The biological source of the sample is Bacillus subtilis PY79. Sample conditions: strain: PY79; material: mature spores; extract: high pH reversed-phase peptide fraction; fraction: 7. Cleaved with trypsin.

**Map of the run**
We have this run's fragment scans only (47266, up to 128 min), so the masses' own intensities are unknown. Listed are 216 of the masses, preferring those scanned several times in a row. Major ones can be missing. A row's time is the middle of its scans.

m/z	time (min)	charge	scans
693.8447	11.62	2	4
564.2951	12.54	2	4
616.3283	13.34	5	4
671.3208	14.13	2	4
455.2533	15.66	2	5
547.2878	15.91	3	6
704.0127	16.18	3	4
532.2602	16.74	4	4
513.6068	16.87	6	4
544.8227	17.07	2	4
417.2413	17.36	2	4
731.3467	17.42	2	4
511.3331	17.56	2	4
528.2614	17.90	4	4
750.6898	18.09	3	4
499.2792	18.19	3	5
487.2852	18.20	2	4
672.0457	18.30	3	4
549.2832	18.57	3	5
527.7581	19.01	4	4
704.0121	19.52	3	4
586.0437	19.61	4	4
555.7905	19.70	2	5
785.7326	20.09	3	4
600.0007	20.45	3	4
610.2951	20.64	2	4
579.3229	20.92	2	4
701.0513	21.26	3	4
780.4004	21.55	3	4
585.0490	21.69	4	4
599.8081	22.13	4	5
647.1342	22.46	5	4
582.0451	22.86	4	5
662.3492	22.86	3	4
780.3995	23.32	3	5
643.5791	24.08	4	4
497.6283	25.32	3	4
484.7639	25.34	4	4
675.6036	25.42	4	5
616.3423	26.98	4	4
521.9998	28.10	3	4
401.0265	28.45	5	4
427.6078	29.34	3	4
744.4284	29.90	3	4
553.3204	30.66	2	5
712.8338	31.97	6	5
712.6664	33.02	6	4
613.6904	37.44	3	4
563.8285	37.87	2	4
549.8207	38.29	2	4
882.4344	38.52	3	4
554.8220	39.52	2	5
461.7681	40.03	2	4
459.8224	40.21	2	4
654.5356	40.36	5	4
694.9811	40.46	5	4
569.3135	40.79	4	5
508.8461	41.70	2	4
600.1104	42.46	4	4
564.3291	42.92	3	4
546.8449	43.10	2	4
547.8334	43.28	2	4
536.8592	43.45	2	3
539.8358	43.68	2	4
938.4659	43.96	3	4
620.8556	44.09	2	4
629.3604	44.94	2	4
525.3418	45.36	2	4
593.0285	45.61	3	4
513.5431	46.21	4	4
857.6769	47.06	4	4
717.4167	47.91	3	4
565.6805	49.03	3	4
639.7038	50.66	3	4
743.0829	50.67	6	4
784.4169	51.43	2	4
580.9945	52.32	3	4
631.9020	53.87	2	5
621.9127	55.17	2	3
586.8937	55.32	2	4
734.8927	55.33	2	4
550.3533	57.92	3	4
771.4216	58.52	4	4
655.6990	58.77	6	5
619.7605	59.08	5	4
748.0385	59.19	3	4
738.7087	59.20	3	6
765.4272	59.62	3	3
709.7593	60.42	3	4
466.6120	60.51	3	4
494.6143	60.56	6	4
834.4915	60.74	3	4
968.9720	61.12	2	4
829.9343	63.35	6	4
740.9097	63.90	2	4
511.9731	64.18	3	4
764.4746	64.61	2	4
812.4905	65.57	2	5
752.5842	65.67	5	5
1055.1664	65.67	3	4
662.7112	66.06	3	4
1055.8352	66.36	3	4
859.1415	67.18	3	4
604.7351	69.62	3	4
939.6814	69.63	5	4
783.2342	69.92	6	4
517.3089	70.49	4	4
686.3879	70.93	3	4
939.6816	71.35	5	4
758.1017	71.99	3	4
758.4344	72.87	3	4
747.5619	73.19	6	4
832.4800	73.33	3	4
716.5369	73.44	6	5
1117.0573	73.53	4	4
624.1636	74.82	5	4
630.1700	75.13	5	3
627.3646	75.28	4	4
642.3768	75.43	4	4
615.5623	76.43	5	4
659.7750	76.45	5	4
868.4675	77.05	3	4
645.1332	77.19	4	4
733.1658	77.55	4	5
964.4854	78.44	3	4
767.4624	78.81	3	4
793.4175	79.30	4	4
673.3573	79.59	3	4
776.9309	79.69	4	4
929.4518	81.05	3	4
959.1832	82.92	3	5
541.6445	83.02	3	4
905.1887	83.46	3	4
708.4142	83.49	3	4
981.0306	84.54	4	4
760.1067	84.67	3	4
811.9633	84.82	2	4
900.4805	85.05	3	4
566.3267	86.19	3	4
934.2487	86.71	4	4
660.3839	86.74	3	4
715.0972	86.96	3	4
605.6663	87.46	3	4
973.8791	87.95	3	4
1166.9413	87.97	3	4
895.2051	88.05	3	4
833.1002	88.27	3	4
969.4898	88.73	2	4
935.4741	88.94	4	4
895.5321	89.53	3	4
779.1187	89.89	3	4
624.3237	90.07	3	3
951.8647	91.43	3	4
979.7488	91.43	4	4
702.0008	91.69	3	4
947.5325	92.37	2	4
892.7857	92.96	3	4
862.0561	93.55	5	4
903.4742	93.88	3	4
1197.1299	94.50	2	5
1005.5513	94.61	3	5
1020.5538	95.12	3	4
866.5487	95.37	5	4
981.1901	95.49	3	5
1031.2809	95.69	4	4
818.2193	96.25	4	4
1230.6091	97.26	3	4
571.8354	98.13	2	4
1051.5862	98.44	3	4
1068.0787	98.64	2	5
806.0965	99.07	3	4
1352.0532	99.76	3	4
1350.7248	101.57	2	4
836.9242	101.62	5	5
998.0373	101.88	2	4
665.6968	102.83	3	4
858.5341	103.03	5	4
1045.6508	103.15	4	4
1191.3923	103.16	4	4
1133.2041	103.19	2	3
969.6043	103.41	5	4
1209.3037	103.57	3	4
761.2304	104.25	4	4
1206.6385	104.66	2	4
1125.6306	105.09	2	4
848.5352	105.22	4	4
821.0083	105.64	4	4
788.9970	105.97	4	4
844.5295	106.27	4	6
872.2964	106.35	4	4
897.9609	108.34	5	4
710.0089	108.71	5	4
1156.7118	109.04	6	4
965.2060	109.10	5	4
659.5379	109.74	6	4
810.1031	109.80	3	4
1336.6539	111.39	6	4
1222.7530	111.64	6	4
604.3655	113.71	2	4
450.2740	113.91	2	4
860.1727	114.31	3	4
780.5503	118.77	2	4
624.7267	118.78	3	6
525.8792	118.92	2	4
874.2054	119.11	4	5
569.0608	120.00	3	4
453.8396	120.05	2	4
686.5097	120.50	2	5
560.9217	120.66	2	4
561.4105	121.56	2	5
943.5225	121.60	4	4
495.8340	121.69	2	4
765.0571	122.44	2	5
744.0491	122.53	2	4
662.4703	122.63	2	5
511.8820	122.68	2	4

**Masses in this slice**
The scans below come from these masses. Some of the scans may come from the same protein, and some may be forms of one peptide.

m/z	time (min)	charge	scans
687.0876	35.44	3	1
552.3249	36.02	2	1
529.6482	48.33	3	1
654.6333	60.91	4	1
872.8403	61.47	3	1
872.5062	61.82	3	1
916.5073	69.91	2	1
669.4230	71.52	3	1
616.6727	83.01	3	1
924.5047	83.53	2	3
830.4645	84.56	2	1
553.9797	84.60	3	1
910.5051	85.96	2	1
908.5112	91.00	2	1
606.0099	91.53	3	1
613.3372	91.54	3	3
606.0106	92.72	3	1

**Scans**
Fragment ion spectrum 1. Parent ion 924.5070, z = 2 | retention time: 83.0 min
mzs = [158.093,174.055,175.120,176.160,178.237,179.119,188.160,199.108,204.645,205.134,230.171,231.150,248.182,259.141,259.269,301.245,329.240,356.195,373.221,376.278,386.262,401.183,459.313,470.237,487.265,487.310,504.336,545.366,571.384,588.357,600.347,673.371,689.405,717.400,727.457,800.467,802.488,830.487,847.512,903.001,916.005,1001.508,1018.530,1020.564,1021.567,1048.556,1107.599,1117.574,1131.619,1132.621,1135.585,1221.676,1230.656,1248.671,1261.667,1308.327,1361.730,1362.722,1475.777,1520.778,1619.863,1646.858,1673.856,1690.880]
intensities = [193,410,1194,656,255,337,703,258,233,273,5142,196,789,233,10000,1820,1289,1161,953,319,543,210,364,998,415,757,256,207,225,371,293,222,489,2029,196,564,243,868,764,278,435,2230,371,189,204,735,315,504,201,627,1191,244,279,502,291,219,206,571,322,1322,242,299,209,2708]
Candidate: [+229.1629]-VGTTEIW[+31.9898]SIINPTR
ID confidence: very likely
Interpreted peaks:
ion	m/z
y1-NH3	158.093
y1	175.120
int(PT)	199.108
tag ion	230.171
y2-NH3	259.141
a1	301.245
b1	329.240
y3-NH3	356.195
y3	373.221
b2	386.262
a3	459.313
y4-NH3	470.237
y4	487.265
b3	487.310
b4	588.357
y5	600.347
a5	689.405
b5	717.400
y7	800.467
a6	802.488
b6	830.487
precursor-NH3++	916.005
y8-NH3	1001.508
y8	1018.530
a7	1020.564
a7 isotope	1021.567
b7	1048.556
a8	1107.599
b8-H2O	1117.574
y9	1131.619
b8	1135.585
b9-H2O	1230.656
b9	1248.671

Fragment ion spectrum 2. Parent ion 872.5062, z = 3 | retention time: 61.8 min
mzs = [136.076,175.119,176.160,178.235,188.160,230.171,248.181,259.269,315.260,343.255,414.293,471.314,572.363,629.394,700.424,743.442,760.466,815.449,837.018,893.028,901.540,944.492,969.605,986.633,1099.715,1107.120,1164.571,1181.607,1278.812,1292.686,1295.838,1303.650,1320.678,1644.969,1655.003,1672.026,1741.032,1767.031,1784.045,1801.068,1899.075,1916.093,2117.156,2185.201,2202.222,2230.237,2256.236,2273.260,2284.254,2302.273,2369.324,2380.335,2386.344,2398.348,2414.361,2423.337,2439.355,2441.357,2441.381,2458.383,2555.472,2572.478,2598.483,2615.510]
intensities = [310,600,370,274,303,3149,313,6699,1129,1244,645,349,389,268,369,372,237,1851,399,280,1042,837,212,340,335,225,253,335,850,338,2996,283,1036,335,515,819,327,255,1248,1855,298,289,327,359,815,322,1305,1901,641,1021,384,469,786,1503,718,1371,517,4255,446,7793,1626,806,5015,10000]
Candidate: [+229.1629]-LAGTQDEYGRPVLLLNNK[+229.1629]R
ID confidence: near certain
Interpreted peaks:
ion	m/z
imm. Y	136.076
y1	175.119
tag ion	230.171
a1	315.260
b1	343.255
b2	414.293
b3	471.314
b4	572.363
y3-NH3	629.394
b5	700.424
y4-NH3	743.442
y4	760.466
b6	815.449
b7	944.492
y6-NH3	969.605
y6	986.633
y7	1099.715
b9	1164.571
y9-NH3	1278.812
a10	1292.686
y9	1295.838
b10-NH3	1303.650
b10	1320.678
y12-NH3	1655.003
y12	1672.026
y13-NH3	1784.045
y13	1801.068
y14-NH3	1899.075
y14	1916.093
y17-NH3	2185.201
y17	2202.222
y18-NH3	2256.236
y18	2273.260
b18	2441.381
precursor	2615.510

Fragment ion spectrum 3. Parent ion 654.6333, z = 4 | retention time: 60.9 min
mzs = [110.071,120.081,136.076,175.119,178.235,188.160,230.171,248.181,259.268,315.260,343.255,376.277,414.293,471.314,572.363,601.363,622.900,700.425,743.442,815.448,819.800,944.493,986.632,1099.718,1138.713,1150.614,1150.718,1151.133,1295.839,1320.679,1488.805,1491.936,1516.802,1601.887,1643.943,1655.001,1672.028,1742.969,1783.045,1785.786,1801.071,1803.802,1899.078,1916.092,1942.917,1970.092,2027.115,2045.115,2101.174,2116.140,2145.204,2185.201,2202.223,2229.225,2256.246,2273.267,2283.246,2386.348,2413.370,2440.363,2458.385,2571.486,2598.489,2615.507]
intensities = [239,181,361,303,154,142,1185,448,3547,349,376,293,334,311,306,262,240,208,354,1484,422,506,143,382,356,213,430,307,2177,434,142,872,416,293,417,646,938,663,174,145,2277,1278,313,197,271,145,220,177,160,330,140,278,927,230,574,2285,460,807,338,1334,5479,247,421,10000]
The same neutral mass as scan 2, in a different charge state. Recurring here: that scan's y6, y7, y9, y12, y13, y14, y17 and y18.
Candidate: [+229.1629]-LAGTQDEYGRPVLLLNNK[+229.1629]R
ID confidence: near certain
Interpreted peaks:
ion	m/z
imm. Y	136.076
y1	175.119
tag ion	230.171
a1	315.260
b1	343.255
b2	414.293
b3	471.314
b4	572.363
b5	700.425
y4-NH3	743.442
b6	815.448
b7	944.493
y6	986.632
y7	1099.718
y9	1295.839
b10	1320.679
a12	1488.805
y11-NH3	1491.936
b12	1516.802
y12-NH3	1655.001
y12	1672.028
b14	1742.969
y13-H2O	1783.045
y13	1801.071
y14-NH3	1899.078
y14	1916.092
b16	1970.092
y15-NH3	2027.115
y16	2145.204
y17-NH3	2185.201
y17	2202.223
y18-NH3	2256.246
y18	2273.267
precursor	2615.507

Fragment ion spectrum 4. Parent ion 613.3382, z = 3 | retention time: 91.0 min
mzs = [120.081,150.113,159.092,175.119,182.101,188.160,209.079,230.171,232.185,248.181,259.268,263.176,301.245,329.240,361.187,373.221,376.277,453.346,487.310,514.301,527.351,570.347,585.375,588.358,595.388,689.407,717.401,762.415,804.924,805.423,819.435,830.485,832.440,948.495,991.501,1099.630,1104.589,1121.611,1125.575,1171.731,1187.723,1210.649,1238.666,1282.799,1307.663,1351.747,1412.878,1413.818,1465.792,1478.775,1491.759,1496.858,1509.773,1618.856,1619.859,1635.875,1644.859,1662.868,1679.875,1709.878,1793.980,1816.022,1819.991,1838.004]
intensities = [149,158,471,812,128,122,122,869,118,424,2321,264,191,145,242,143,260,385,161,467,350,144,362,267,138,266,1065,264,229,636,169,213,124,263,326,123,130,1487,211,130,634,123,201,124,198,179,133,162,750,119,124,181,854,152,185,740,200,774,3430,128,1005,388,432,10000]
Candidate: no reliable match

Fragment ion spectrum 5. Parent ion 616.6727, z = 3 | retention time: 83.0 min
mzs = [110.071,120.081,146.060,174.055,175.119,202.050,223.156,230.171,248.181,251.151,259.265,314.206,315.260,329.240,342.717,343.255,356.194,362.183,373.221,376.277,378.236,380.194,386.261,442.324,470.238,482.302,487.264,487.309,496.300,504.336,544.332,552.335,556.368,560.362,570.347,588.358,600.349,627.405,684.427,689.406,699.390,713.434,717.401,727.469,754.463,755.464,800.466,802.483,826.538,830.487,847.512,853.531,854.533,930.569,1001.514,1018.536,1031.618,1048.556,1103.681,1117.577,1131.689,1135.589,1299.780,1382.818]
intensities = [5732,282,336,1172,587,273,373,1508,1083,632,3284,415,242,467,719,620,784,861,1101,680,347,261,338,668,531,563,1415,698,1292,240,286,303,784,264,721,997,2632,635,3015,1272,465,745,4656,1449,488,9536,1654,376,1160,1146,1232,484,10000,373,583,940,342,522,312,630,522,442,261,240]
The same neutral mass as scan 1, in a different charge state and at about the same time. Shared peaks include scan 1's b7, b8, y1, y3, y4, y5, y7 and y8.
Candidate: [+229.1629]-VGTTEIW[+31.9898]SIINPTR
ID confidence: very likely
Interpreted peaks:
ion	m/z
y1	175.119
tag ion	230.171
int(SII)	314.206
b1	329.240
y3-NH3	356.194
y3	373.221
b2	386.261
y4-NH3	470.238
y4	487.264
b3	487.309
a4	560.362
b4-H2O	570.347
b4	588.358
y5	600.349
a5	689.406
b5-H2O	699.390
y6	713.434
b5	717.401
y7	800.466
b6	830.487
y8-NH3	1001.514
y8	1018.536
b7	1048.556
b8-H2O	1117.577
b8	1135.589

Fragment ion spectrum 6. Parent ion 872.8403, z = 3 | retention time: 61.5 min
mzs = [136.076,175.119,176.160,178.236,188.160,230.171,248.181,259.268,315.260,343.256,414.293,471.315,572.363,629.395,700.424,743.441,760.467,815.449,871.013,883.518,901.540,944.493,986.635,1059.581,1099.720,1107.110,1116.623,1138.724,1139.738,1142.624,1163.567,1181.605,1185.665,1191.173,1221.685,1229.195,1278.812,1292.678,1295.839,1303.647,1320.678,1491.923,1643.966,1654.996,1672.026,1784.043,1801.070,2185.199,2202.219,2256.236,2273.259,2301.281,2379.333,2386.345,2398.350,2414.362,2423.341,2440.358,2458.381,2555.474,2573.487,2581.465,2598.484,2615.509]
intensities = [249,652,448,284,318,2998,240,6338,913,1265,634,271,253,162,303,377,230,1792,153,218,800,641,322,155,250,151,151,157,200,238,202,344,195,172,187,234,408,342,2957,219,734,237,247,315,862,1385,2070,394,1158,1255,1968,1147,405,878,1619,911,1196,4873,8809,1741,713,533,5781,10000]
Candidate: [+229.1629]-LAGTQDEYGRPVLLLNNK[+229.1629]R picked at isotope +1
ID confidence: near certain
Interpreted peaks:
ion	m/z
imm. Y	136.076
y1	175.119
tag ion	230.171
a1	315.260
b1	343.256
b2	414.293
b3	471.315
b4	572.363
y3-NH3	629.395
b5	700.424
y4-NH3	743.441
y4	760.467
b6	815.449
b7	944.493
y6	986.635
y7	1099.720
y9-NH3	1278.812
a10	1292.678
y9	1295.839
b10-NH3	1303.647
b10	1320.678
y12-NH3	1654.996
y12	1672.026
y13-NH3	1784.043
y13	1801.070
y17-NH3	2185.199
y17	2202.219
y18-NH3	2256.236
y18	2273.259
precursor	2615.509

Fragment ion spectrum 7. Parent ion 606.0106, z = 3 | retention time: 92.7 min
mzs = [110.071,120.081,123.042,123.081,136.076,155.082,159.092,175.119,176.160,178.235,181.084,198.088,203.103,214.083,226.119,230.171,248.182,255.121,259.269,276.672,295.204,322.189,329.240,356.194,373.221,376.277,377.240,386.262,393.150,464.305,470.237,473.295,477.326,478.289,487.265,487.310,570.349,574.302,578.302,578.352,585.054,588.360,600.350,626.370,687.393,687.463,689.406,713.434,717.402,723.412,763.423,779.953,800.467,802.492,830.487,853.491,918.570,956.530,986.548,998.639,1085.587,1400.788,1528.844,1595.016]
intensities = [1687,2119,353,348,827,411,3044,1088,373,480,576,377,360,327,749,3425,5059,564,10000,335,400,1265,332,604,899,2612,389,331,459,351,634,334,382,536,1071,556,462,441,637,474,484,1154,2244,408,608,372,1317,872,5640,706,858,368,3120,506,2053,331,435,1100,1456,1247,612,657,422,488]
Against scan 5, this peptide measures about 31.99 Da lighter. Shared peaks include that scan's b5, b6, y1, y3, y4, y5, y6 and y7. Shifted by that mass: that scan's y8 to 986.548.
Candidate: [+229.1629]-VGTTEIWSIINPTR
ID confidence: near certain
Interpreted peaks:
ion	m/z
imm. W	159.092
y1	175.119
tag ion	230.171
b1	329.240
y3-NH3	356.194
y3	373.221
b2	386.262
y4-NH3	470.237
y4	487.265
b3	487.310
b4-H2O	570.349
b4	588.360
y5	600.350
a5	689.406
y6	713.434
b5	717.402
y7	800.467
a6	802.492
b6	830.487
y8	986.548
b8-H2O	1085.587

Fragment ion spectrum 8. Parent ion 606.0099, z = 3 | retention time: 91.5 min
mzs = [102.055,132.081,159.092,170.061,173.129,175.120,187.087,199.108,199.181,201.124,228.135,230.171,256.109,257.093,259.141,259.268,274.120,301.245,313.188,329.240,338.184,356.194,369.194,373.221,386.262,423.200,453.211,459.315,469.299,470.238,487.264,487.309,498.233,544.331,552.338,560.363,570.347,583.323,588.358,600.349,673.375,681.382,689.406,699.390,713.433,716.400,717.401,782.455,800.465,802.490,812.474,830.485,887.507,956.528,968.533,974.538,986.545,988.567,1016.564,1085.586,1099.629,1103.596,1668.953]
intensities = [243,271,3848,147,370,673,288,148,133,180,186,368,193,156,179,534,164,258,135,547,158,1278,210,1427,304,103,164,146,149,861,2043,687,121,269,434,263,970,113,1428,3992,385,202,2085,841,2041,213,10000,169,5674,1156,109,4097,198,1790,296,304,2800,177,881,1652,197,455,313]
The same precursor as scan 7. Shared peaks include scan 7's b6, y1, y3, y4, y5, y6, y7 and y8.
Candidate: [+229.1629]-VGTTEIWSIINPTR
ID confidence: near certain
Interpreted peaks:
ion	m/z
imm. E	102.055
imm. W	159.092
int(SI-CO)	173.129
y1	175.120
int(PT)	199.108
int(SI)	201.124
int(IN)	228.135
tag ion	230.171
int(WS-H2O)	256.109
y2-NH3	259.141
int(WS)	274.120
a1	301.245
b1	329.240
y3-NH3	356.194
y3	373.221
b2	386.262
a3	459.315
b3-H2O	469.299
y4-NH3	470.238
y4	487.264
b3	487.309
a4	560.363
b4-H2O	570.347
y5-NH3	583.323
b4	588.358
y5	600.349
a5	689.406
b5-H2O	699.390
y6	713.433
b5	717.401
y7-H2O	782.455
y7	800.465
a6	802.490
b6-H2O	812.474
b6	830.485
y8-H2O	968.533
y8	986.545
a7	988.567
b7	1016.564
b8-H2O	1085.586
y9	1099.629
b8	1103.596

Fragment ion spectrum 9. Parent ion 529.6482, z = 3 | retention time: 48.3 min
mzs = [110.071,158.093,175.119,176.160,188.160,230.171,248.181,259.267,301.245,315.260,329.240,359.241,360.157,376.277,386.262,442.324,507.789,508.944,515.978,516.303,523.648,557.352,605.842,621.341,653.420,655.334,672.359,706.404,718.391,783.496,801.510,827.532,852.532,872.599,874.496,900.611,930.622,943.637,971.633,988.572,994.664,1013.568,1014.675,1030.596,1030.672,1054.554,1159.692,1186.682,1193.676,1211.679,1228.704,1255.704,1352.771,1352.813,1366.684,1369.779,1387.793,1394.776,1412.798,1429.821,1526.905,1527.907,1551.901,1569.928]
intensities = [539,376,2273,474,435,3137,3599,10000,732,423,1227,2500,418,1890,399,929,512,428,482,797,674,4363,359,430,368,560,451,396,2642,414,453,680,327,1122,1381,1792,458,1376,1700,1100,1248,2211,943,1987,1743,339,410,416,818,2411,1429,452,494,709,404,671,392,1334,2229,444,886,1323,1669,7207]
Candidate: [+229.1629]-VLDRRPFDIAR
ID confidence: near certain
Interpreted peaks:
ion	m/z
y1-NH3	158.093
y1	175.119
tag ion	230.171
a1	301.245
b1	329.240
y3	359.241
int(PFD)	360.157
b2	442.324
precursor-H2O+++	523.648
b3	557.352
y5	621.341
y6	718.391
b5-NH3	852.532
y7	874.496
y8-NH3	1013.568
y8	1030.596
b8-NH3	1211.679
b8	1228.704

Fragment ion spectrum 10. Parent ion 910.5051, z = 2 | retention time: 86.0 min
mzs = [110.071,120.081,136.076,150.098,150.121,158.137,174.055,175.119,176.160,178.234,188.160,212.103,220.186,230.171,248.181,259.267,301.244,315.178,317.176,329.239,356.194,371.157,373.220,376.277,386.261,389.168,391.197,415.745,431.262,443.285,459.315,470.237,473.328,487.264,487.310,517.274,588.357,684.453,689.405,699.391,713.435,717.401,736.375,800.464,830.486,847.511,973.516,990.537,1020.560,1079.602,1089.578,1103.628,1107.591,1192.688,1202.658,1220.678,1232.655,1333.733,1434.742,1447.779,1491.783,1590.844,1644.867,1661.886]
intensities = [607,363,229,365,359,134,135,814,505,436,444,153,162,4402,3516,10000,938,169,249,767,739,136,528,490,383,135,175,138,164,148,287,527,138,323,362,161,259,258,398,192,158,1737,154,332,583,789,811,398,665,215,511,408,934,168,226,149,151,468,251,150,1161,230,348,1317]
Compared with scan 7, the neutral mass is about 3.99 Da heavier. Recurring here: scan 7's b4, b5, b6, y1, y3, y4, y6 and y7. Moved by the same mass: that scan's y8 to 990.537.
Candidate: [+229.1629]-VGTTEIW[+3.9949]SIINPTR
ID confidence: very likely
Interpreted peaks:
ion	m/z
y1	175.119
tag ion	230.171
a1	301.244
b1	329.239
y3-NH3	356.194
y3	373.220
b2	386.261
int(GTTE)	389.168
int(IW[+3.9949]S)	391.197
a3	459.315
y4-NH3	470.237
y4	487.264
b3	487.310
b4	588.357
a5	689.405
b5-H2O	699.391
y6	713.435
b5	717.401
y7	800.464
b6	830.486
y8-NH3	973.516
y8	990.537
b7	1020.560
a8	1079.602
b8-H2O	1089.578
y9	1103.628
b8	1107.591
a9	1192.688
b9-H2O	1202.658
b9	1220.678
y13	1491.783

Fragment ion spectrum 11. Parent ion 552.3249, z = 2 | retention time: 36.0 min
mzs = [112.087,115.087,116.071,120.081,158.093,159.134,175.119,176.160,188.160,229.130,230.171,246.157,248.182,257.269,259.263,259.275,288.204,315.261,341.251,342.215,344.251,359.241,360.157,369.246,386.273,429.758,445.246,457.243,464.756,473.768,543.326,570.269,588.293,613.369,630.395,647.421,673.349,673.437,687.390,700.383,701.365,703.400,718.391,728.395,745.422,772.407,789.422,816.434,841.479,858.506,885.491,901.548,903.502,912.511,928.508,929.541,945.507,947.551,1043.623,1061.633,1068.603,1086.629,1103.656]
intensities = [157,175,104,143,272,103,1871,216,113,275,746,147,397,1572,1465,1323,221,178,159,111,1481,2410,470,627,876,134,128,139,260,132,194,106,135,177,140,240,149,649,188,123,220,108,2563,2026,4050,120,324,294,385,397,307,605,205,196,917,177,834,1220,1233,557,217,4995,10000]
Compared with scan 9, the neutral mass is about 483.29 Da lighter. The peaks in common include that scan's y1, y3 and y6. Moved by the same mass: scan 9's b8 to 745.422 (b4 here).
Candidate: [+229.1629]-RPFDIAR
ID confidence: very likely
Interpreted peaks:
ion	m/z
imm. R-NH3	112.087
imm. F	120.081
y1-NH3	158.093
y1	175.119
y2-NH3	229.130
tag ion	230.171
y2	246.157
y3-NH3	342.215
y3	359.241
int(PFD)	360.157
b1	386.273
b5++	429.758
y4-NH3	457.243
precursor-H2O++	543.326
b3-NH3	613.369
b3	630.395
y6-H2O	700.383
y6-NH3	701.365
y6	718.391
b4-NH3	728.395
b4	745.422
b5-NH3	841.479
b5	858.506
a6	901.548
b6-NH3	912.511
b6	929.541
precursor	1103.656

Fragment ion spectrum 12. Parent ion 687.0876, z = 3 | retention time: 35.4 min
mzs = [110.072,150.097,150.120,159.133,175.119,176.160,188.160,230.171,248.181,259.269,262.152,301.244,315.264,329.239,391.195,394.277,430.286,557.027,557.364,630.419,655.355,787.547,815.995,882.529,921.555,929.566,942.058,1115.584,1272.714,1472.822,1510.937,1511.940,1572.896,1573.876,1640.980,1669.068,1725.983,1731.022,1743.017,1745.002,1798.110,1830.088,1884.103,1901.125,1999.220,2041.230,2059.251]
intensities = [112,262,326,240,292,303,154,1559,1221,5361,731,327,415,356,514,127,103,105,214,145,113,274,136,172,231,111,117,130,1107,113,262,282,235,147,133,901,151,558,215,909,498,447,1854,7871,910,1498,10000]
Candidate: [+229.1629]-VTK[+229.1629]PLAQK[+229.1629]DESR
ID confidence: very likely
Interpreted peaks:
ion	m/z
y1	175.119
tag ion	230.171
y2	262.152
a1	301.244
b1	329.239
y3	391.195
b3++	394.277
b2	430.286
b3	787.547
y9	1272.714
b9	1669.068
y11	1731.022
b10	1798.110
precursor	2059.251

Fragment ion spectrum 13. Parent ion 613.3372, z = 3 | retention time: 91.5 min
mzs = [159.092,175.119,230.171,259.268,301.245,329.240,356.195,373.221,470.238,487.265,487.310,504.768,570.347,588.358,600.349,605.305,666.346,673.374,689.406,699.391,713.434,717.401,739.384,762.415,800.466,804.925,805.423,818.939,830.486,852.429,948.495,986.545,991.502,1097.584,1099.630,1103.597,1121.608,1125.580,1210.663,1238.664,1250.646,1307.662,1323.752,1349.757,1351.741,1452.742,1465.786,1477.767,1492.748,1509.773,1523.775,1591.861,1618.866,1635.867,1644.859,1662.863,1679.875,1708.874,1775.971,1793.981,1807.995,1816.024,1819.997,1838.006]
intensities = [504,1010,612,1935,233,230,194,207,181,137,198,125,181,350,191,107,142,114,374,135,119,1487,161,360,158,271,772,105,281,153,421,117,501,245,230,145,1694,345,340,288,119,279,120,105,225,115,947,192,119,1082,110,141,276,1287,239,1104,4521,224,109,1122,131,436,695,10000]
Against scan 7, this peptide measures about 21.98 Da heavier. Recurring here: that scan's b4, y1, y3, y4, y5, y6, y7 and y8. Moved by the same mass: scan 7's b5 to 739.384.
Candidate: [+229.1629]-VGTTEIWSIINPTR and a sodium ion in place of a proton (+21.982 Da), position not fixed by the fragments
ID confidence: very likely
Interpreted peaks:
ion	m/z
imm. W	159.092
y1	175.119
tag ion	230.171
a1	301.245
b1	329.240
y3-NH3	356.195
y3	373.221
y4-NH3	470.238
y4	487.265
b3	487.310
b4-H2O	570.347
b4	588.358
y5	600.349
y6	713.434
b5	739.384
y7	800.466
y8	986.545
a8	1097.584
y9	1099.630
b8	1125.580
a9	1210.663
b9	1238.664
y10	1250.646
a10	1323.752
b10	1351.741
y12	1452.742
b11	1465.786
y13-NH3	1492.748
y13	1509.773
precursor	1838.006

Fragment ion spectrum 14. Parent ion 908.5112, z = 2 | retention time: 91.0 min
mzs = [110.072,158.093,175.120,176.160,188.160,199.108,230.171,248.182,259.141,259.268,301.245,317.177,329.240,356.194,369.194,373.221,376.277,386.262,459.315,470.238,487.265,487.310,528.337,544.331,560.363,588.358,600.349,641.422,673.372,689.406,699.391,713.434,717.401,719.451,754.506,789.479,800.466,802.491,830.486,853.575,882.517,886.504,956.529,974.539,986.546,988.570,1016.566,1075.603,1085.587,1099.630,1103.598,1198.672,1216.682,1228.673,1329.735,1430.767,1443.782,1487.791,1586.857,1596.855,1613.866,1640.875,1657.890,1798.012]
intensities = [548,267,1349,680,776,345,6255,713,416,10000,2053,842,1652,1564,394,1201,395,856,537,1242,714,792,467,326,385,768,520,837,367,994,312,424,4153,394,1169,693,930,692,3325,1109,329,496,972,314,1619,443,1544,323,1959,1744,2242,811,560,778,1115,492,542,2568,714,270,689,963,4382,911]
The same neutral mass as scan 8, in a different charge state. The peaks in common include that scan's y1, y3, y4, y5, y6, y7, y8 and y9.
Candidate: [+229.1629]-VGTTEIWSIINPTR
ID confidence: near certain
Interpreted peaks:
ion	m/z
y1-NH3	158.093
y1	175.120
int(PT)	199.108
tag ion	230.171
y2-NH3	259.141
a1	301.245
b1	329.240
y3-NH3	356.194
y3	373.221
b2	386.262
a3	459.315
y4-NH3	470.238
y4	487.265
b3	487.310
a4	560.363
b4	588.358
y5	600.349
a5	689.406
b5-H2O	699.391
y6	713.434
b5	717.401
y7	800.466
a6	802.491
b6	830.486
y8	986.546
a7	988.570
b7	1016.566
a8	1075.603
b8-H2O	1085.587
y9	1099.630
b8	1103.598
b9-H2O	1198.672
b9	1216.682
y10	1228.673
y12	1430.767
y13	1487.791

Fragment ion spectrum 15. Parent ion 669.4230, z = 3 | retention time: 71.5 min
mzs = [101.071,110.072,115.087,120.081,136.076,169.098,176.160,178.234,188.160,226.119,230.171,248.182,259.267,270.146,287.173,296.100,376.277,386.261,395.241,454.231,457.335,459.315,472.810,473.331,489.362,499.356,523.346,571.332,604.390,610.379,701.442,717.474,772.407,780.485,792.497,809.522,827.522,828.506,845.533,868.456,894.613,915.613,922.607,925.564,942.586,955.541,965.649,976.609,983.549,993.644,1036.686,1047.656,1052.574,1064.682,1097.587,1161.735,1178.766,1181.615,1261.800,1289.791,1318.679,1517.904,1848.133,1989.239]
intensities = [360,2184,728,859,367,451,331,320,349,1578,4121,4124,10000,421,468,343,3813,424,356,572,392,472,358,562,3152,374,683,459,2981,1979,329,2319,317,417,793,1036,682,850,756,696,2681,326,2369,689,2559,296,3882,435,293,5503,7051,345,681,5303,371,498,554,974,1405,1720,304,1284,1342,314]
Candidate: [+229.1629]-LRPGVGLAAPQIN[+0.9840]IK[+229.1629]
ID confidence: near certain
Interpreted peaks:
ion	m/z
imm. Q	101.071
tag ion	230.171
y1	376.277
int(PQIN[+0.9840])	454.231
y2	489.362
b2	499.356
y3	604.390
y4	717.474
b6-NH3	792.497
b6	809.522
y5-NH3	828.506
y5	845.533
a7	894.613
b7	922.607
y6-NH3	925.564
y6	942.586
a8	965.649
b8-NH3	976.609
b8	993.644
a9	1036.686
b9-NH3	1047.656
b9	1064.682
b10	1161.735
a11	1261.800
b11	1289.791
b13	1517.904

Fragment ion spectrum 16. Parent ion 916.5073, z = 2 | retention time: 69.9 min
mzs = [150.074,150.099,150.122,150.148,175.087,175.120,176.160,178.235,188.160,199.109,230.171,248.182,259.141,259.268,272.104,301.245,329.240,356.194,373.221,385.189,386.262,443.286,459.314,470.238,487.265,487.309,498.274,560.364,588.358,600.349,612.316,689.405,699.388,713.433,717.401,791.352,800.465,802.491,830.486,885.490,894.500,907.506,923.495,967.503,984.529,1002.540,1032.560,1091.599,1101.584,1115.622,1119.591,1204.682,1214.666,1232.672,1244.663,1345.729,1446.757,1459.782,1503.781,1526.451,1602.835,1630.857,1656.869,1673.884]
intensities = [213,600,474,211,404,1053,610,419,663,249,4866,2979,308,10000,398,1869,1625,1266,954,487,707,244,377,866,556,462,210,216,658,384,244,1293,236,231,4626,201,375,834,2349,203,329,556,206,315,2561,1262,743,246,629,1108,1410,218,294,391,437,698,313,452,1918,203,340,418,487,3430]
Relative to scan 7, the neutral mass is about 15.99 Da heavier. Shared peaks include scan 7's b5, b6, y1, y3, y4, y5, y6 and y7. Moved by the same mass: that scan's y8 to 1002.540.
Candidate: [+229.1629]-VGTTEIW[+15.9949]SIINPTR
ID confidence: very likely
Interpreted peaks:
ion	m/z
y1	175.120
int(PT)	199.109
tag ion	230.171
y2-NH3	259.141
a1	301.245
b1	329.240
y3-NH3	356.194
y3	373.221
b2	386.262
a3	459.314
y4-NH3	470.238
y4	487.265
b3	487.309
a4	560.364
b4	588.358
y5	600.349
a5	689.405
b5-H2O	699.388
y6	713.433
b5	717.401
y7	800.465
a6	802.491
b6	830.486
precursor-H2O++	907.506
y8-H2O	984.529
y8	1002.540
b7	1032.560
a8	1091.599
b8-H2O	1101.584
y9	1115.622
b8	1119.591
a9	1204.682
b9-H2O	1214.666
b9	1232.672
y10	1244.663
y12	1446.757
y13	1503.781

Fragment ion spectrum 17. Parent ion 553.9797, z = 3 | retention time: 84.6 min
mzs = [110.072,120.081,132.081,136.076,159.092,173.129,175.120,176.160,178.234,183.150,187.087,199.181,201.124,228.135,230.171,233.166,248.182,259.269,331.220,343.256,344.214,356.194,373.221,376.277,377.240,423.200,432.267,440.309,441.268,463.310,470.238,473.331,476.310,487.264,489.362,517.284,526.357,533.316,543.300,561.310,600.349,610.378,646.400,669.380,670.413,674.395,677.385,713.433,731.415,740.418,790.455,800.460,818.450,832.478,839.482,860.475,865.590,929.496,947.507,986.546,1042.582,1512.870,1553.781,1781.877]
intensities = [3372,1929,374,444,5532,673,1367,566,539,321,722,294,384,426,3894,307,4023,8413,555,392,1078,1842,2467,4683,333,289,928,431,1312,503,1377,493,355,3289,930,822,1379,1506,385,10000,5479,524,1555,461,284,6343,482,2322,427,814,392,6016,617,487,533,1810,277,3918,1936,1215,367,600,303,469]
Against scan 14, this peptide measures about 156.09 Da lighter. The peaks in common include that scan's y1, y3, y4, y5, y6, y7 and y8. Shifted by that mass: scan 14's b3 to 331.220 (b1 here), b4 to 432.267 (b2 here), b5 to 561.310 (b3 here), b6 to 674.395 (b4 here), b7 to 860.475 (b5 here).
Candidate: [+229.1629]-TTEIWSIINPTR
ID confidence: near certain
Interpreted peaks:
ion	m/z
imm. W	159.092
int(SI-CO)	173.129
y1	175.120
int(SI)	201.124
int(IN)	228.135
tag ion	230.171
b1	331.220
y3-NH3	356.194
y3	373.221
b2	432.267
y4-NH3	470.238
y4	487.264
a3	533.316
b3-H2O	543.300
b3	561.310
y5	600.349
a4	646.400
b4	674.395
y6	713.433
y7	800.460
a5	832.478
b5	860.475
b6-H2O	929.496
b6	947.507
y8	986.546
b7-H2O	1042.582

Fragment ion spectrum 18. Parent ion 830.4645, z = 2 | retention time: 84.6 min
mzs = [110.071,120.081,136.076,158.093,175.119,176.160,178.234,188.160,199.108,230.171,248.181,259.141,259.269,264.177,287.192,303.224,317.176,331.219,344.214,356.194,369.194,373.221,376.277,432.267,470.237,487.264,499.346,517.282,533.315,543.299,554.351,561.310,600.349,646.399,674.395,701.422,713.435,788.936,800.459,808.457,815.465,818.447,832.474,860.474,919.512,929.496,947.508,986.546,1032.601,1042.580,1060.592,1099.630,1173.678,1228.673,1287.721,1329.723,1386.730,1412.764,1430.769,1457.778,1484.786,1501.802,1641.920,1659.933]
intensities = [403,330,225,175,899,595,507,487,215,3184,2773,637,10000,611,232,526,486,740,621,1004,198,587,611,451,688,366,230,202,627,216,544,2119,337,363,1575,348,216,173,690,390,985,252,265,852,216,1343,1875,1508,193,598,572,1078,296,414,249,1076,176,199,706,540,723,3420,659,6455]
Same neutral mass as scan 17, in a different charge state and at about the same time. Shared peaks include scan 17's b6, y1, y3, y4, y5, y6, y7 and y8.
Candidate: [+229.1629]-TTEIWSIINPTR
ID confidence: near certain
Interpreted peaks:
ion	m/z
y1-NH3	158.093
y1	175.119
tag ion	230.171
y2-NH3	259.141
a1	303.224
b1	331.219
y3-NH3	356.194
y3	373.221
b2	432.267
y4-NH3	470.237
y4	487.264
a3	533.315
b3-H2O	543.299
b3	561.310
y5	600.349
a4	646.399
b4	674.395
y6	713.435
y7	800.459
a5	832.474
b5	860.474
a6	919.512
b6-H2O	929.496
b6	947.508
y8	986.546
a7	1032.601
b7-H2O	1042.580
b7	1060.592
y9	1099.630
b8	1173.678
y10	1228.673
b9	1287.721
y11	1329.723
precursor	1659.933

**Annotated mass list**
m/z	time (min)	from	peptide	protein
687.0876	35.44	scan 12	[+229.1629]-VTK[+229.1629]PLAQK[+229.1629]DESR	cotA
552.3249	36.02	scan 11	[+229.1629]-RPFDIAR	cotA
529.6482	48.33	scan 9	[+229.1629]-VLDRRPFDIAR	cotA
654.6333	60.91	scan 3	[+229.1629]-LAGTQDEYGRPVLLLNNK[+229.1629]R	cotA
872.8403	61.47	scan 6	[+229.1629]-LAGTQDEYGRPVLLLNNK[+229.1629]R picked at isotope +1	cotA
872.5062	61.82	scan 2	[+229.1629]-LAGTQDEYGRPVLLLNNK[+229.1629]R	cotA
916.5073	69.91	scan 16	[+229.1629]-VGTTEIW[+15.9949]SIINPTR	cotA
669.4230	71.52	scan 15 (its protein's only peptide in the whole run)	[+229.1629]-LRPGVGLAAPQIN[+0.9840]IK[+229.1629]	defB (rests on one peptide)
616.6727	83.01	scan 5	[+229.1629]-VGTTEIW[+31.9898]SIINPTR	cotA
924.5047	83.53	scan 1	[+229.1629]-VGTTEIW[+31.9898]SIINPTR	cotA
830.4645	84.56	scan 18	[+229.1629]-TTEIWSIINPTR	cotA
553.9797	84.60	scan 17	[+229.1629]-TTEIWSIINPTR	cotA
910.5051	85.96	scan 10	[+229.1629]-VGTTEIW[+3.9949]SIINPTR	cotA
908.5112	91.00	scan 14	[+229.1629]-VGTTEIWSIINPTR	cotA
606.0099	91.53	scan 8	[+229.1629]-VGTTEIWSIINPTR	cotA
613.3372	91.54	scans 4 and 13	[+229.1629]-VGTTEIWSIINPTR + a sodium ion in place of a proton (+21.982 Da) (site open)	cotA
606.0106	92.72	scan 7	[+229.1629]-VGTTEIWSIINPTR	cotA

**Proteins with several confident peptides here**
- Scans 1, 2, 3, 5, 6, 7, 8, 9, 10, 11, 12, 13, 14, 16, 17 and 18: 6 peptides of Laccase (cotA, P07788). These scans cover residues 339-350, 374-392, 403-416 and 430-440 of its 513 residues.